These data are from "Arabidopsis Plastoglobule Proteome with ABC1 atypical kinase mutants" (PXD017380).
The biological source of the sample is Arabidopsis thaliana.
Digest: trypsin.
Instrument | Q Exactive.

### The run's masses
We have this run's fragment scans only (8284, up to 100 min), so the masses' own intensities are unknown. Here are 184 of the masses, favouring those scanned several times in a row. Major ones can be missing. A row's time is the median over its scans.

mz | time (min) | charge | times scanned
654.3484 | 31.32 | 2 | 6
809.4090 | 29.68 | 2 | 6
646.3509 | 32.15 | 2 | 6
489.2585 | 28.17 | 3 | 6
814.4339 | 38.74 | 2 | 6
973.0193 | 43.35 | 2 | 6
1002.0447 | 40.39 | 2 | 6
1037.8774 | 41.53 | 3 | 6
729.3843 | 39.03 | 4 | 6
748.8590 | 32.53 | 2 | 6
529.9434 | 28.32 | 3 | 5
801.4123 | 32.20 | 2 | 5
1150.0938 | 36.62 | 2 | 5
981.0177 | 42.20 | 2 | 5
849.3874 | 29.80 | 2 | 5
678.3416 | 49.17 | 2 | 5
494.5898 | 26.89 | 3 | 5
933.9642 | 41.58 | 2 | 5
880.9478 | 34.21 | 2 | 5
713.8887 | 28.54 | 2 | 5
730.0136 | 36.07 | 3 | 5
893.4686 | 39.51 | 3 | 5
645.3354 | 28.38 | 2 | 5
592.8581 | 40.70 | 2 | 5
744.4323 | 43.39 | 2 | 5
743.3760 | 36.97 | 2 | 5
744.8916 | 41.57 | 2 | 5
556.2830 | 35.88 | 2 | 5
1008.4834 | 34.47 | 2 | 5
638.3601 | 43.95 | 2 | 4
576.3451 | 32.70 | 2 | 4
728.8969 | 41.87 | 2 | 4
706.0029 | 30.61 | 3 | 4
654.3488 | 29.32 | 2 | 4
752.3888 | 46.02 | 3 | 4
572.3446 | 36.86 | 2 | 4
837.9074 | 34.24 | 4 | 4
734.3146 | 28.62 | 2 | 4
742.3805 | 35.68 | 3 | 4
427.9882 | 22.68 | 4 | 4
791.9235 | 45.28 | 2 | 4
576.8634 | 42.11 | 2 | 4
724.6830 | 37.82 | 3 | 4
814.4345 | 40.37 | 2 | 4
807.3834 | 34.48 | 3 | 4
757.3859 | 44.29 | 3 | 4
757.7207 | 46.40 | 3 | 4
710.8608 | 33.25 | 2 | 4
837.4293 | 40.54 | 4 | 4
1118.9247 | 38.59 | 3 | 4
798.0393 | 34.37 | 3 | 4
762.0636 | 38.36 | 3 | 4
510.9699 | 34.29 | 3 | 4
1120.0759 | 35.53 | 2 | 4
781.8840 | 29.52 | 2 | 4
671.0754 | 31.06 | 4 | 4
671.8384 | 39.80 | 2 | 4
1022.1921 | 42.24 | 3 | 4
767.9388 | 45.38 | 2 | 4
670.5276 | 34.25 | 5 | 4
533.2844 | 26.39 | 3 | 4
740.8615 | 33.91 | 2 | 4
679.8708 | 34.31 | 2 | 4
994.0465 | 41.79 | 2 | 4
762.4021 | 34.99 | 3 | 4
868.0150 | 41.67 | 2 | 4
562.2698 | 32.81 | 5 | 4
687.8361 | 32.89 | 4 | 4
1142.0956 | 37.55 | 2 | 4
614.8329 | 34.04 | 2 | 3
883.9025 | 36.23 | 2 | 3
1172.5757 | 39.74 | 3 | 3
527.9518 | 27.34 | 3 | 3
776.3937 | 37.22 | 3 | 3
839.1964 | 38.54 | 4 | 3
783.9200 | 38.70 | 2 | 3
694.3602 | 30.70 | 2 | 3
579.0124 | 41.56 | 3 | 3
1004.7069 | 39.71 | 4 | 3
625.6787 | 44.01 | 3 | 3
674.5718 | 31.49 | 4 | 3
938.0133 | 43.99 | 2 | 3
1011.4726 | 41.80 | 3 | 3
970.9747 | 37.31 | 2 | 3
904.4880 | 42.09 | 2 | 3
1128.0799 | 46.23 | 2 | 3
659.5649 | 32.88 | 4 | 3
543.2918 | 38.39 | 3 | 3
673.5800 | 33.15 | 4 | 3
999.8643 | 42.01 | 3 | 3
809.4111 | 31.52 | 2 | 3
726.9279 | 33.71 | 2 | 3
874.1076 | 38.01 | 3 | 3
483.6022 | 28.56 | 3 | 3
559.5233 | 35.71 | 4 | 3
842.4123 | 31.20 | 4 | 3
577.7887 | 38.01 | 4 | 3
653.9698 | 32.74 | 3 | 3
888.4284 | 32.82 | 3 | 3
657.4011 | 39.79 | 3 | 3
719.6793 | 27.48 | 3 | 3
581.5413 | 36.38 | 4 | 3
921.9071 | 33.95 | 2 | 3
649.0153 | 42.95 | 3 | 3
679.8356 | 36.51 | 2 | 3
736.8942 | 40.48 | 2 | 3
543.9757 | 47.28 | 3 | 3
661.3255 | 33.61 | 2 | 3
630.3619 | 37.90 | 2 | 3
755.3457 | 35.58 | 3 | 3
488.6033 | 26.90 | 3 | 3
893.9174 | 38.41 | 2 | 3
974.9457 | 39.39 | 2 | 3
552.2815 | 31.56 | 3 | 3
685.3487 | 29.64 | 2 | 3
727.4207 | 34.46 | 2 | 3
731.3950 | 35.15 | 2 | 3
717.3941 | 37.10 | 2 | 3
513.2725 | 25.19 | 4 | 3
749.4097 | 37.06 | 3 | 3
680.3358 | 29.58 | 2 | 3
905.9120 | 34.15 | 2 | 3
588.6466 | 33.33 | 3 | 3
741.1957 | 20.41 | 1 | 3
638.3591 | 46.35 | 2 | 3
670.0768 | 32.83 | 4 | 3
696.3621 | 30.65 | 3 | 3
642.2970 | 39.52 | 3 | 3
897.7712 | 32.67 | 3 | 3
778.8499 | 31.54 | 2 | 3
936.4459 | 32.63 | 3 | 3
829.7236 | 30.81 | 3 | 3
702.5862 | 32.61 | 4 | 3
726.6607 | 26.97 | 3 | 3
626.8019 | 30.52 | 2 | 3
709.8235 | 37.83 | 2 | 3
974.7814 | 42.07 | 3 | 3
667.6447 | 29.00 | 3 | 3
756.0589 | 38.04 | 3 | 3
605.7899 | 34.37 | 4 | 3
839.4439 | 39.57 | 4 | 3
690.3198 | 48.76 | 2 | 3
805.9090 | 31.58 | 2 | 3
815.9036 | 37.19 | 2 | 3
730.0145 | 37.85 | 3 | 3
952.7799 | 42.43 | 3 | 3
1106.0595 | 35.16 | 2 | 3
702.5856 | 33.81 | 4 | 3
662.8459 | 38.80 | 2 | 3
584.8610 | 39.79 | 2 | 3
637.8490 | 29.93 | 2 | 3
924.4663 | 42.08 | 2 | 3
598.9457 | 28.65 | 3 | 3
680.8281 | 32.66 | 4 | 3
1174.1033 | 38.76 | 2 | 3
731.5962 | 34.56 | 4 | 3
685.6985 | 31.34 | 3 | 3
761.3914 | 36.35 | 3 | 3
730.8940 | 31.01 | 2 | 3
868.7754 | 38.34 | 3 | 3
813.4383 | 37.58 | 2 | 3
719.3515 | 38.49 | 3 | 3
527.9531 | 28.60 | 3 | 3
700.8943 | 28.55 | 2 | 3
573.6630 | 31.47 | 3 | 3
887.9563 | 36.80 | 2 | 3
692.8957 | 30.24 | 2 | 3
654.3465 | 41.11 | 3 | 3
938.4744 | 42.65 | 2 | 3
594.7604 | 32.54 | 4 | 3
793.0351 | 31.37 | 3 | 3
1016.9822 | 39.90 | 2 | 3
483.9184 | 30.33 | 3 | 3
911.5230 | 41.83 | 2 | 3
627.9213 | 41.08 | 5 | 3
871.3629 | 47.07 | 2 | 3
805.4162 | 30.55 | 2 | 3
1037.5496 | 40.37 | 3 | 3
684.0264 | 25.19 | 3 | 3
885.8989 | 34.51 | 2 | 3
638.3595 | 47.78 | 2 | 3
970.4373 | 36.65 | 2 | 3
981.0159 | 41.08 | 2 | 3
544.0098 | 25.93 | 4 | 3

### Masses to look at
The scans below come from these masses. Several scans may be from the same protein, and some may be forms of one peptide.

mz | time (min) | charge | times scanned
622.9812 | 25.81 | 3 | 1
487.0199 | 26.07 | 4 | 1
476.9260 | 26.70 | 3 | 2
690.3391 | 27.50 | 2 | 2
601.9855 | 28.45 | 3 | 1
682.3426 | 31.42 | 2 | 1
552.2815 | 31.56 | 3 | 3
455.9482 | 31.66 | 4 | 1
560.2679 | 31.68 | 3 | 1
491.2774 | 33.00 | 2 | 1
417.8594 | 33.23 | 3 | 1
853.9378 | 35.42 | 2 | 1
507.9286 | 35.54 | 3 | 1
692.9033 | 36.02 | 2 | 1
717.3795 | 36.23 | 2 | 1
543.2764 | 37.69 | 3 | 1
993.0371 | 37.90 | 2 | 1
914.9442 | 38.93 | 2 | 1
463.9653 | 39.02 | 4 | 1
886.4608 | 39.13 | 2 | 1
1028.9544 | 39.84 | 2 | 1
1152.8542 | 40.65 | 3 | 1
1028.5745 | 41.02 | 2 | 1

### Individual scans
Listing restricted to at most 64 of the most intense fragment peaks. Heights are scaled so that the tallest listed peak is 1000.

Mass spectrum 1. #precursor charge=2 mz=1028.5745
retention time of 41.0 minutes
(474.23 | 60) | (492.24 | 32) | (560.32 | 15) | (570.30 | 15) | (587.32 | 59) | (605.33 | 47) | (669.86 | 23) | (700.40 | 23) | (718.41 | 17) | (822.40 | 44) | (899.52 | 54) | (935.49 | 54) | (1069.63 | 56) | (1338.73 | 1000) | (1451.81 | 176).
Assignment: YNITLLPGDGIGPEVISVAK
Confidence: 90%
Protein: 3-isopropylmalate dehydrogenase 3, chloroplastic (IMDH3, Q9SA14)
Ions assigned: b4-H2O = 474.23, b4 = 492.24, b5-H2O = 587.32, b5 = 605.33, y14²⁺ = 669.86, b6-H2O = 700.40, b6 = 718.41, y9 = 899.52, y11 = 1069.63, y14 = 1338.73, y15 = 1451.81

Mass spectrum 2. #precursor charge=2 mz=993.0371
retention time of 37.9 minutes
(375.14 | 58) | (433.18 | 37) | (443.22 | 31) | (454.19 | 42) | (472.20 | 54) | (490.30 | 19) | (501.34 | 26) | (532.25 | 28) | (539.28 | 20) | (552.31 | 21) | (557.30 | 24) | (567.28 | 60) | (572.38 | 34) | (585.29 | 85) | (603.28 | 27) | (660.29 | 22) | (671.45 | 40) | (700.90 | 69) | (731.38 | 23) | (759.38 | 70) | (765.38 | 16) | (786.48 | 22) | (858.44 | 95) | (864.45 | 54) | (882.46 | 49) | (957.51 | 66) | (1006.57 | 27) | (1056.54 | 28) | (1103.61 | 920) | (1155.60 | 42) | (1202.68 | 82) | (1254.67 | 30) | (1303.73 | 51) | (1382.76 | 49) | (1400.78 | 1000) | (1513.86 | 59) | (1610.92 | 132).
Assignment: ATDSPLPTVPGYDVAGVVVK
Confidence: 99%
Protein: NADPH-dependent alkenal/one oxidoreductase, chloroplastic (AOR, Q9ZUC1)
Ions assigned: b4 = 375.14, b5-H2O = 454.19, b5 = 472.20, y5 = 501.34, y11²⁺ = 552.31, a6 = 557.30, b6-H2O = 567.28, y6 = 572.38, b6 = 585.29, internal PGYDVA = 603.28, y7 = 671.45, y14²⁺ = 700.90, b8-H2O = 765.38, y8 = 786.48, b9-H2O = 864.45, b9 = 882.46, y19²⁺ = 957.51, y10 = 1006.57, y11 = 1103.61, y12 = 1202.68, y13 = 1303.73, y14-H2O = 1382.76, y14 = 1400.78, y15 = 1513.86, y16 = 1610.92

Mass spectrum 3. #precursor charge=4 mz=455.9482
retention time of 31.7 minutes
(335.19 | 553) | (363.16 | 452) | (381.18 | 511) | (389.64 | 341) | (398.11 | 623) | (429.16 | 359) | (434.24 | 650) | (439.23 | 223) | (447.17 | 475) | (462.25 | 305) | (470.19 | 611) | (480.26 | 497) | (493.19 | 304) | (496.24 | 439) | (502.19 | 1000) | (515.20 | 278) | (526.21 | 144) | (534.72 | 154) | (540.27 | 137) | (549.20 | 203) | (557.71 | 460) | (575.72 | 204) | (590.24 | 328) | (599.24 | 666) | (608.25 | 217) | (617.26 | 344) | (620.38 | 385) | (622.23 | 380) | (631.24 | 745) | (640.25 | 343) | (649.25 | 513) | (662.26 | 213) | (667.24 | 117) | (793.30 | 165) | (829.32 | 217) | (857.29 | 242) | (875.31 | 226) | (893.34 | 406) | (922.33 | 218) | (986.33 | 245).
Assignment: unknown

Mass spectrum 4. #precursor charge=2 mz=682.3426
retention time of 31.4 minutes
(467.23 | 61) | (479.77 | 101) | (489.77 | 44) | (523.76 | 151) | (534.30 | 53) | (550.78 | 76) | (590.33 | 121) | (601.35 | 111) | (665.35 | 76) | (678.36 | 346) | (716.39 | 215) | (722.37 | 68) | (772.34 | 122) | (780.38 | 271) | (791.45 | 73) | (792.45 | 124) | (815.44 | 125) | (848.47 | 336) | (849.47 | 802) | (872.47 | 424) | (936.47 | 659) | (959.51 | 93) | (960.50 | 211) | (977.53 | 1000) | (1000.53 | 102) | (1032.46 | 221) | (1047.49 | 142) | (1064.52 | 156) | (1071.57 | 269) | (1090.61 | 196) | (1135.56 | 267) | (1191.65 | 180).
Assignment: EVAQGVDMM(+15.99)IVR
Confidence: 90%
Close rivals: EVAQGVDM(+15.99)MIVR (5%)
Localization is not certain.
Protein: 3-isopropylmalate dehydrogenase 3, chloroplastic (IMDH3, Q9SA14)
Ions assigned for the leading candidate: y9-H2O²⁺ = 523.76, y4 = 534.30, y5-CH4SO = 601.35, y5 = 665.35, y6 = 780.38, y7-CH4SO = 815.44, y8-CH4SO = 872.47, y8 = 936.47, y9-CH4SO = 1000.53, y9-NH3 = 1047.49, y9 = 1064.52, y10-CH4SO = 1071.57, y10 = 1135.56

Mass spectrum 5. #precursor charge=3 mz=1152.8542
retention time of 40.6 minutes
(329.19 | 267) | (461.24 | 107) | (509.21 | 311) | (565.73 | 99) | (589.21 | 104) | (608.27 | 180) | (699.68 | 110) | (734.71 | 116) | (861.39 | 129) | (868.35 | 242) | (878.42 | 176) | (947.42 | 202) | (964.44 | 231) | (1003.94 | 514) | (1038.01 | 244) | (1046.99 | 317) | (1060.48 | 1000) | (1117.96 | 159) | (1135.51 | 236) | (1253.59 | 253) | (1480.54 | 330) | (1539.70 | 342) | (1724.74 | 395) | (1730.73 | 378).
Assignment: unknown

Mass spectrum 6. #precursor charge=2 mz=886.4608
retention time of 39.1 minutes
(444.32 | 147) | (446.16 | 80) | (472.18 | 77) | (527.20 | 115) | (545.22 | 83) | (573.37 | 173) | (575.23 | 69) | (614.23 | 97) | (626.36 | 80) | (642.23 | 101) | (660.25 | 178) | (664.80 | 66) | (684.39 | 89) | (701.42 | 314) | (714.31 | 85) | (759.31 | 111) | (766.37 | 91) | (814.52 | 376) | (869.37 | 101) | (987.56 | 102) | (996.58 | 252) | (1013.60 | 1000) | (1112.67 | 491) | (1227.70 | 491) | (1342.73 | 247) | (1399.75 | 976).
Assignment: VGSEGDDVQALQEALLK
Confidence: 99%
Protein: Protein disulfide isomerase pTAC5, chloroplastic (PTAC5, A1A6M1)
Ions assigned: y4 = 444.32, b6-H2O = 527.20, b6 = 545.22, y5 = 573.37, b7-H2O = 642.23, b7 = 660.25, y6-NH3 = 684.39, y6 = 701.42, b8 = 759.31, y7 = 814.52, b9-H2O = 869.37, y9-NH3 = 996.58, y9 = 1013.60, y10 = 1112.67, y11 = 1227.70, y12 = 1342.73, y13 = 1399.75

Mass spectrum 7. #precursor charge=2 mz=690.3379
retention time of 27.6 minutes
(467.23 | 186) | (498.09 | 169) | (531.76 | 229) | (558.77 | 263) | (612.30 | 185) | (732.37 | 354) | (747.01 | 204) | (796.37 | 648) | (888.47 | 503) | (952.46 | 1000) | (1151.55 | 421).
Against scan 4, this peptide measures about 15.99 Da heavier. Shifted by that mass: scan 4's y6 to 796.37, y8 to 952.46, y10 to 1151.55.
Assignment: EVAQGVDM(+15.99)M(+15.99)IVR
Confidence: 90%
Protein: 3-isopropylmalate dehydrogenase 3, chloroplastic (IMDH3, Q9SA14)
Ions assigned: b5-H2O = 467.23, y9-H2O²⁺ = 531.76, y6-CH4SO = 732.37, y6 = 796.37, y8 = 952.46, y10 = 1151.55

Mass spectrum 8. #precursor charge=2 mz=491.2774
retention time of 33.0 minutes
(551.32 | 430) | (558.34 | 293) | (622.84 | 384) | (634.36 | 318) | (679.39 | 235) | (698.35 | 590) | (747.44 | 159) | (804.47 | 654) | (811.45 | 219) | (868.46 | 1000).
Assignment: LGLM(+15.99)SGFIK
Confidence: 95%
Protein: Dihydrolipoyllysine-residue succinyltransferase component of 2-oxoglutarate dehydrogenase complex 1, mitochondrial (At5g55070, Q9FLQ4) (or a close relative)
Ions assigned: y5 = 551.32, y6-CH4SO = 634.36, y6 = 698.35, y7-CH4SO = 747.44, y8-CH4SO = 804.47, y7 = 811.45, y8 = 868.46

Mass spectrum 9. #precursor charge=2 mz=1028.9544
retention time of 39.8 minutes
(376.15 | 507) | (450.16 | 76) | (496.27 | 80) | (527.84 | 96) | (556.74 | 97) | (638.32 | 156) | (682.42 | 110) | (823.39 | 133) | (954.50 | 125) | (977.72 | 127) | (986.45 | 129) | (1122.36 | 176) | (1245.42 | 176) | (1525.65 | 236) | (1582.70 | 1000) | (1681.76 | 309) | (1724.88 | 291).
Assignment: M(+15.99)DLVGNYDFYNAFQESK
Confidence: 90%
Protein: hypothetical protein (AT9943_LOCUS3214, A0A7G2E0W2)
Ions assigned: y5 = 638.32, y7 = 823.39, y8 = 986.45, y12 = 1525.65, y13 = 1582.70, y14 = 1681.76

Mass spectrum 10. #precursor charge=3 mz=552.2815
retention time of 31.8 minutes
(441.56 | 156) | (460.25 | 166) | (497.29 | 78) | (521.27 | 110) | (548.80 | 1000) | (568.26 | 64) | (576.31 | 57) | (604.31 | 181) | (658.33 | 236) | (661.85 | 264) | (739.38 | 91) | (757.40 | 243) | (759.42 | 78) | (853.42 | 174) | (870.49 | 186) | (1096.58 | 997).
Assignment: AGGFPEPEIVHYNPK
Confidence: 90%
Protein: Chloroplast stem-loop binding protein of 41 kDa b, chloroplastic (CSP41B, Q9SA52)
Ions assigned: y4 = 521.27, y9²⁺ = 548.80, internal PEIVH = 576.31, y10-H2O²⁺ = 604.31, y5 = 658.33, y11²⁺ = 661.85, internal PEIVHY = 739.38, y6 = 757.40, y7 = 870.49, y9 = 1096.58

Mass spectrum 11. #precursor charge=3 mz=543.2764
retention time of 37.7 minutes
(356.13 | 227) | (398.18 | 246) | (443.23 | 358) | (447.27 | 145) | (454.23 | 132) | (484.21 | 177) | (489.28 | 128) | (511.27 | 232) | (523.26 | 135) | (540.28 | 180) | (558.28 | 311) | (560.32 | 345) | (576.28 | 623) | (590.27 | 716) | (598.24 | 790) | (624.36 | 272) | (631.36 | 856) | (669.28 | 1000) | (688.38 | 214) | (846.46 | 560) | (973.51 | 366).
Assignment: M(+15.99)HAQNAIM(+15.99)LHLLGF
Confidence: 90%
Protein: Ornithine transcarbamylase, chloroplastic (OTC, O50039)
Ions assigned: internal IM(+15.99)LH = 511.27, b10²⁺ = 590.27, b5 = 598.24, b6 = 669.28, y7 = 846.46

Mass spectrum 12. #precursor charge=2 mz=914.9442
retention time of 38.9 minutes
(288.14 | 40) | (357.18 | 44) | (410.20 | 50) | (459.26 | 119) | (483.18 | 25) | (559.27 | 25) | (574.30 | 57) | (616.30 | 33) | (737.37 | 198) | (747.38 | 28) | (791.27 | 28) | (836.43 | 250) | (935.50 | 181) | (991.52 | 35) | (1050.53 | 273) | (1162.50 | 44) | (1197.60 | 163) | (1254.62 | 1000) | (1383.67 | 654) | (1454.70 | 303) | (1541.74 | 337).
Assignment: SSLSAEGFDVVYDINGR
Confidence: 99%
Protein: Chloroplast stem-loop binding protein of 41 kDa b, chloroplastic (CSP41B, Q9SA52)
Ions assigned: b4-H2O = 357.18, y4 = 459.26, y5 = 574.30, y6 = 737.37, y7 = 836.43, y8 = 935.50, y9 = 1050.53, y10 = 1197.60, y11 = 1254.62, y12 = 1383.67, y13 = 1454.70, y14 = 1541.74

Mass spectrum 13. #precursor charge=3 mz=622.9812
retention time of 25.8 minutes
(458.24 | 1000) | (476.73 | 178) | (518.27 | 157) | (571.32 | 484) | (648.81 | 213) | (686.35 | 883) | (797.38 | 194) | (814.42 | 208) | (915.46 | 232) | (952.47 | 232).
Assignment: IKHDIDTETQDIPDAR
Confidence: 90%
Protein: Probable ATP synthase 24 kDa subunit, mitochondrial (At2g21870, Q9SJ12)
Ions assigned: y4 = 458.24, b8²⁺ = 476.73, b9-H2O²⁺ = 518.27, y5 = 571.32, b11²⁺ = 648.81, y6 = 686.35, y7-NH3 = 797.38, y8 = 915.46, b8 = 952.47

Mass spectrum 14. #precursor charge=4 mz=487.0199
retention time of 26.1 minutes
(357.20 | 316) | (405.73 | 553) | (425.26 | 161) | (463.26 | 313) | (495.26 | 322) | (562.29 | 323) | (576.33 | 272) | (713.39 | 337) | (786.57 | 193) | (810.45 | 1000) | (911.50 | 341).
Assignment: LIQHENVTVTPHLGASTK
Confidence: 90%
Protein: D-3-phosphoglycerate dehydrogenase 2, chloroplastic (PGDH2, O04130)
Ions assigned: y7²⁺ = 357.20, y8²⁺ = 405.73, y5 = 463.26, y6 = 576.33, y7 = 713.39, y8 = 810.45, y9 = 911.50

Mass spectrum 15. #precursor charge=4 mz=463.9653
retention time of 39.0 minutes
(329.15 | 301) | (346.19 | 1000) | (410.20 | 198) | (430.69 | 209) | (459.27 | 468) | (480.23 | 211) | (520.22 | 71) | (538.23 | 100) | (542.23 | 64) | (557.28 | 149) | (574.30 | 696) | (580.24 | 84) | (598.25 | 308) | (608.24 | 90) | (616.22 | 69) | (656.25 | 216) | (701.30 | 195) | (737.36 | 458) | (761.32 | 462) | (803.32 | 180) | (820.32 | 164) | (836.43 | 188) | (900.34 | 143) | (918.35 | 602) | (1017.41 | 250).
Relative to scan 12, this peptide measures about 23.96 Da heavier. Shared peaks include scan 12's y4, y5, y6 and y7.
Assignment: SSLSAEGFDVVYDINGR with an aluminium ion in place of three protons (+23.958 Da) (unlocalised)
Confidence: 90%
Protein: Chloroplast stem-loop binding protein of 41 kDa b, chloroplastic (CSP41B, Q9SA52)
Ions assigned: y3 = 346.19, y7-NH3²⁺ = 410.20, y4 = 459.27, y5 = 574.30, b7 = 656.25, y6 = 737.36, b8 = 803.32, y7 = 836.43, b9-H2O = 900.34, b9 = 918.35, b10 = 1017.41

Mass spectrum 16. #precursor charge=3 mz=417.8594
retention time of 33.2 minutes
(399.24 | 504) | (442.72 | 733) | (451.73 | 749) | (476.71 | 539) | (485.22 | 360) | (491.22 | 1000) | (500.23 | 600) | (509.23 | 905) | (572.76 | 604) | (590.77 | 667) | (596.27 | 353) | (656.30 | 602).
Assignment: AYDFVSQEIR and an aluminium ion in place of three protons (+23.958 Da), position not fixed by the fragments
Confidence: 40%
Protein: Photosystem II D2 protein (psbD, P56761), if the peptide is right
Ions assigned: y7-H2O²⁺ = 442.72, y7²⁺ = 451.73, y8-H2O²⁺ = 500.23, y8²⁺ = 509.23, y9²⁺ = 590.77, b5 = 596.27, y5 = 656.30

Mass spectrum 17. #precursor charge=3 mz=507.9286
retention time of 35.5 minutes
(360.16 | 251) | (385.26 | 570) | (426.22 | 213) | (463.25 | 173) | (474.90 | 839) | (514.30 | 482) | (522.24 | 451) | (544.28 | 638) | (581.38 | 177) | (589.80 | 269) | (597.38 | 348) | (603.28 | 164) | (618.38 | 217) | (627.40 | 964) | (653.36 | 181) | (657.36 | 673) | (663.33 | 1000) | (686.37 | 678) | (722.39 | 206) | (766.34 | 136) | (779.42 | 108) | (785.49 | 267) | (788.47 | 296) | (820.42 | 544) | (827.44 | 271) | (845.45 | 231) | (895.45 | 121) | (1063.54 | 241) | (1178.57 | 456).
Assignment: VPFDDKYLFSYK
Confidence: 99%
Protein: hypothetical protein (AT9943_LOCUS3214, A0A7G2E0W2)
Ions assigned: internal PFD = 360.16, y4 = 544.28, y9²⁺ = 589.80, y5 = 657.36, y10²⁺ = 663.33, internal PFDDKY = 766.34, y6 = 820.42, y8 = 1063.54, y9 = 1178.57

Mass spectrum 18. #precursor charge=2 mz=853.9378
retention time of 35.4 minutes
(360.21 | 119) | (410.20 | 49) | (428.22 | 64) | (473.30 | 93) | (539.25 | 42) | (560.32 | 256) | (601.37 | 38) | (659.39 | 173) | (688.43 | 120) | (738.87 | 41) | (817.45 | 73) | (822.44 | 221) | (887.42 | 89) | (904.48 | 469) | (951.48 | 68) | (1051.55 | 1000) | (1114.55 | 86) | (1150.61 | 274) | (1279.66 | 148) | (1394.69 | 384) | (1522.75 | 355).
Assignment: ALGADEVFSESQLNVK
Confidence: 99%
Protein: Enoyl-[acyl-carrier-protein] reductase, mitochondrial (At3g45770, Q8LCU7)
Ions assigned: b5 = 428.22, y4 = 473.30, b6-H2O = 539.25, y5 = 601.37, y7 = 817.45, y8 = 904.48, y9 = 1051.55, y10 = 1150.61, y11 = 1279.66, y12 = 1394.69, y14 = 1522.75

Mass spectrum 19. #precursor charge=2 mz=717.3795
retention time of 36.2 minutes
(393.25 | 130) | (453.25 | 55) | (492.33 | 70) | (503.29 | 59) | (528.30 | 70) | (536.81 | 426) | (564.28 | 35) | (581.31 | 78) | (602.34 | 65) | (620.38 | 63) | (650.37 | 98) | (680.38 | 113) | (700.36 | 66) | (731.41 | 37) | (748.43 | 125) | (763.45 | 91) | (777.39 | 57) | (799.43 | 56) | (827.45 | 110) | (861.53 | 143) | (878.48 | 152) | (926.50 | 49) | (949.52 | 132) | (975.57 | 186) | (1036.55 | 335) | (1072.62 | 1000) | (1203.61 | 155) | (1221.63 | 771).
Assignment: ETMPNIQQVFVK
Confidence: 99%
Protein: Ferredoxin-dependent glutamate synthase 1, chloroplastic/mitochondrial (GLU1, Q9ZNZ7)
Ions assigned: y3 = 393.25, internal PNIQ = 453.25, y9-NH3²⁺ = 528.30, y9²⁺ = 536.81, internal PNIQQ = 581.31, y10²⁺ = 602.34, y5 = 620.38, internal PNIQQV = 680.38, y6-NH3 = 731.41, y6 = 748.43, y7 = 861.53, y8 = 975.57, y9 = 1072.62

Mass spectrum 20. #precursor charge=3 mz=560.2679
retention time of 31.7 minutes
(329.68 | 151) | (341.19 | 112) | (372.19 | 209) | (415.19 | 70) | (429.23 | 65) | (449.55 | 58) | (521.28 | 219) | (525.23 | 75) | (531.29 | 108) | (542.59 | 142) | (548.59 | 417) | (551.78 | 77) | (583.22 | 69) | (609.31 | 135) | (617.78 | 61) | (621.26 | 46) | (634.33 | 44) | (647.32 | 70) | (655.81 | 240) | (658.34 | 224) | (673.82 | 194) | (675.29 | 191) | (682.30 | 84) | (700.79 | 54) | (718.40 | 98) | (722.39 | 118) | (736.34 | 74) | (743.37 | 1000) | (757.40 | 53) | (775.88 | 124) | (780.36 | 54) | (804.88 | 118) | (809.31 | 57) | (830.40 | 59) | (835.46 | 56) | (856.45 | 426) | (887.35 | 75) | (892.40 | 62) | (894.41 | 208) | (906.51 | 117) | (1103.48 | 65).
Compared with scan 10, the neutral mass is about 23.96 Da heavier. Shared peaks include scan 10's y4, y5 and y6. Moved by the same mass, divided by the ion's charge: that scan's y11²⁺ to 673.82.
Assignment: AGGFPEPEIVHYNPK plus an aluminium ion in place of three protons (+23.958 Da), site not determined
Confidence: 90%
Protein: Chloroplast stem-loop binding protein of 41 kDa b, chloroplastic (CSP41B, Q9SA52)
Ions assigned: y5²⁺ = 329.68, y3-NH3 = 341.19, y4 = 521.28, b6 = 583.22, y5 = 658.34, y11²⁺ = 673.82, y6 = 757.40, y13²⁺ = 775.88, b8 = 809.31

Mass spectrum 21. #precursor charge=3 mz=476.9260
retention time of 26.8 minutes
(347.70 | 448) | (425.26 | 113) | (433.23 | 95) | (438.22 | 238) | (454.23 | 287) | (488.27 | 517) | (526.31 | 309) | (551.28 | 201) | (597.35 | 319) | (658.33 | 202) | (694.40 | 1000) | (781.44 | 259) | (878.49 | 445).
Assignment: LPDAGPPSPATHLR
Confidence: 99%
Protein: L-ascorbate peroxidase S, chloroplastic/mitochondrial (APXS, Q42592)
Ions assigned: y6²⁺ = 347.70, y3 = 425.26, b5 = 454.23, y9²⁺ = 488.27, y4 = 526.31, b6 = 551.28, y5 = 597.35, y13²⁺ = 658.33, y6 = 694.40, y7 = 781.44, y8 = 878.49

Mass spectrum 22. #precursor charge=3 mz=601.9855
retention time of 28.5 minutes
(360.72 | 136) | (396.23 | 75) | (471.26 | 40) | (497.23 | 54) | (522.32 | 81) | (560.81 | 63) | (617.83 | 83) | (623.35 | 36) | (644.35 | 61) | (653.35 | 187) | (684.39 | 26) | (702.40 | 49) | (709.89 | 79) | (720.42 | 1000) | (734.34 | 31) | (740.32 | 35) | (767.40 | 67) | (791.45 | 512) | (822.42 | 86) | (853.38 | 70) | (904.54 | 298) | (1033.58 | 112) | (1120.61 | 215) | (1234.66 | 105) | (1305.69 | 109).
Assignment: AAQDIANSELAPTHPIR
Confidence: 99%
Protein: 14-3-3-like protein GF14 chi (GRF1, P42643)
Ions assigned: y6²⁺ = 360.72, y7²⁺ = 396.23, y4 = 522.32, y10²⁺ = 560.81, y11²⁺ = 617.83, y12-H2O²⁺ = 644.35, y12²⁺ = 653.35, y6-H2O = 702.40, y13²⁺ = 709.89, y6 = 720.42, y14²⁺ = 767.40, y7 = 791.45, y15-H2O²⁺ = 822.42, y8 = 904.54, y9 = 1033.58, y10 = 1120.61, y11 = 1234.66, y12 = 1305.69

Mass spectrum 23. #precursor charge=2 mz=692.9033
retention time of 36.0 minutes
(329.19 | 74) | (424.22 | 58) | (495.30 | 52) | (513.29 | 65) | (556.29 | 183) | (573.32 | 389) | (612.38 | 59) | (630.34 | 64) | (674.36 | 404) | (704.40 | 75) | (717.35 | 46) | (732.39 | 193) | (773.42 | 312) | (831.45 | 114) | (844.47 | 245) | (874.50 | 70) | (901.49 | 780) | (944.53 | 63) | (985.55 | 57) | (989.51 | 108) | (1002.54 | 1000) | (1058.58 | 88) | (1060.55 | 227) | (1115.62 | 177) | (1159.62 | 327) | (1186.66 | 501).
Assignment: VVALTGAVTPPGFR
Confidence: 99%
Protein: NADPH-dependent alkenal/one oxidoreductase, chloroplastic (AOR, Q9ZUC1)
Ions assigned: y5-NH3 = 556.29, y5 = 573.32, b7 = 612.38, y6 = 674.36, y7 = 773.42, y8 = 844.47, y9 = 901.49, y10 = 1002.54, y11 = 1115.62, y12 = 1186.66

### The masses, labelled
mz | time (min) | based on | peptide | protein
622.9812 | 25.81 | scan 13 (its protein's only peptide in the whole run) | IKHDIDTETQDIPDAR | At2g21870 (rests on one peptide)
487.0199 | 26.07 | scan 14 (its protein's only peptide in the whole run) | LIQHENVTVTPHLGASTK | PGDH2 (rests on one peptide)
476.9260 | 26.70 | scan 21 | LPDAGPPSPATHLR | APXS
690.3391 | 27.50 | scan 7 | EVAQGVDM(+15.99)M(+15.99)IVR | IMDH3
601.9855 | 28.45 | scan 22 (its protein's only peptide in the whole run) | AAQDIANSELAPTHPIR | GRF1 (rests on one peptide)
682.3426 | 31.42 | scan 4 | EVAQGVDMM(+15.99)IVR (site uncertain) | IMDH3
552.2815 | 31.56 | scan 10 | AGGFPEPEIVHYNPK | CSP41B
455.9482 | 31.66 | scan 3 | unassigned | -
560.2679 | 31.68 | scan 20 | AGGFPEPEIVHYNPK, carrying an aluminium ion in place of three protons (+23.958 Da) at an undetermined site | CSP41B
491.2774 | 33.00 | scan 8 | LGLM(+15.99)SGFIK | At5g55070 (or a close relative)
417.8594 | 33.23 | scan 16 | AYDFVSQEIR with an aluminium ion in place of three protons (+23.958 Da) (unlocalised) (only a guess) | psbD, if the peptide is right
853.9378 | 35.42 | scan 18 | ALGADEVFSESQLNVK | At3g45770
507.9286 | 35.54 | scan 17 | VPFDDKYLFSYK | hypothetical protein (A0A7G2E0W2)
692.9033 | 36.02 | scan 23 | VVALTGAVTPPGFR | AOR
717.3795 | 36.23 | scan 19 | ETMPNIQQVFVK | GLU1
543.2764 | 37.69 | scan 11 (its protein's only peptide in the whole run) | M(+15.99)HAQNAIM(+15.99)LHLLGF | OTC (rests on one peptide)
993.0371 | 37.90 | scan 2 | ATDSPLPTVPGYDVAGVVVK | AOR
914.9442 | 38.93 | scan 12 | SSLSAEGFDVVYDINGR | CSP41B
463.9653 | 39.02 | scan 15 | SSLSAEGFDVVYDINGR, carrying an aluminium ion in place of three protons (+23.958 Da) at an undetermined site | CSP41B
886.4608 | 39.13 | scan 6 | VGSEGDDVQALQEALLK | PTAC5
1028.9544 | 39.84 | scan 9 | M(+15.99)DLVGNYDFYNAFQESK | hypothetical protein (A0A7G2E0W2)
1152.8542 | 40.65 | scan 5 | unassigned | -
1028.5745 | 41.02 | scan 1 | YNITLLPGDGIGPEVISVAK | IMDH3

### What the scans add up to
- Scans 1, 4 and 7: 2 peptides of 3-isopropylmalate dehydrogenase 3, chloroplastic (IMDH3, Q9SA14). These scans cover residues 44-63 and 164-175 of its 404 residues.
- Scans 2 and 23: 2 peptides of NADPH-dependent alkenal/one oxidoreductase, chloroplastic (AOR, Q9ZUC1). These scans cover residues 131-150 and 314-327 of its 386 residues.
- Scans 9 and 17: 2 peptides of hypothetical protein (AT9943_LOCUS3214, A0A7G2E0W2). These scans cover residues 209-225 and 396-407 of its 516 residues.
- Scans 10, 12, 15 and 20: 2 peptides of Chloroplast stem-loop binding protein of 41 kDa b, chloroplastic (CSP41B, Q9SA52). These scans cover residues 124-140 and 291-305 of its 378 residues.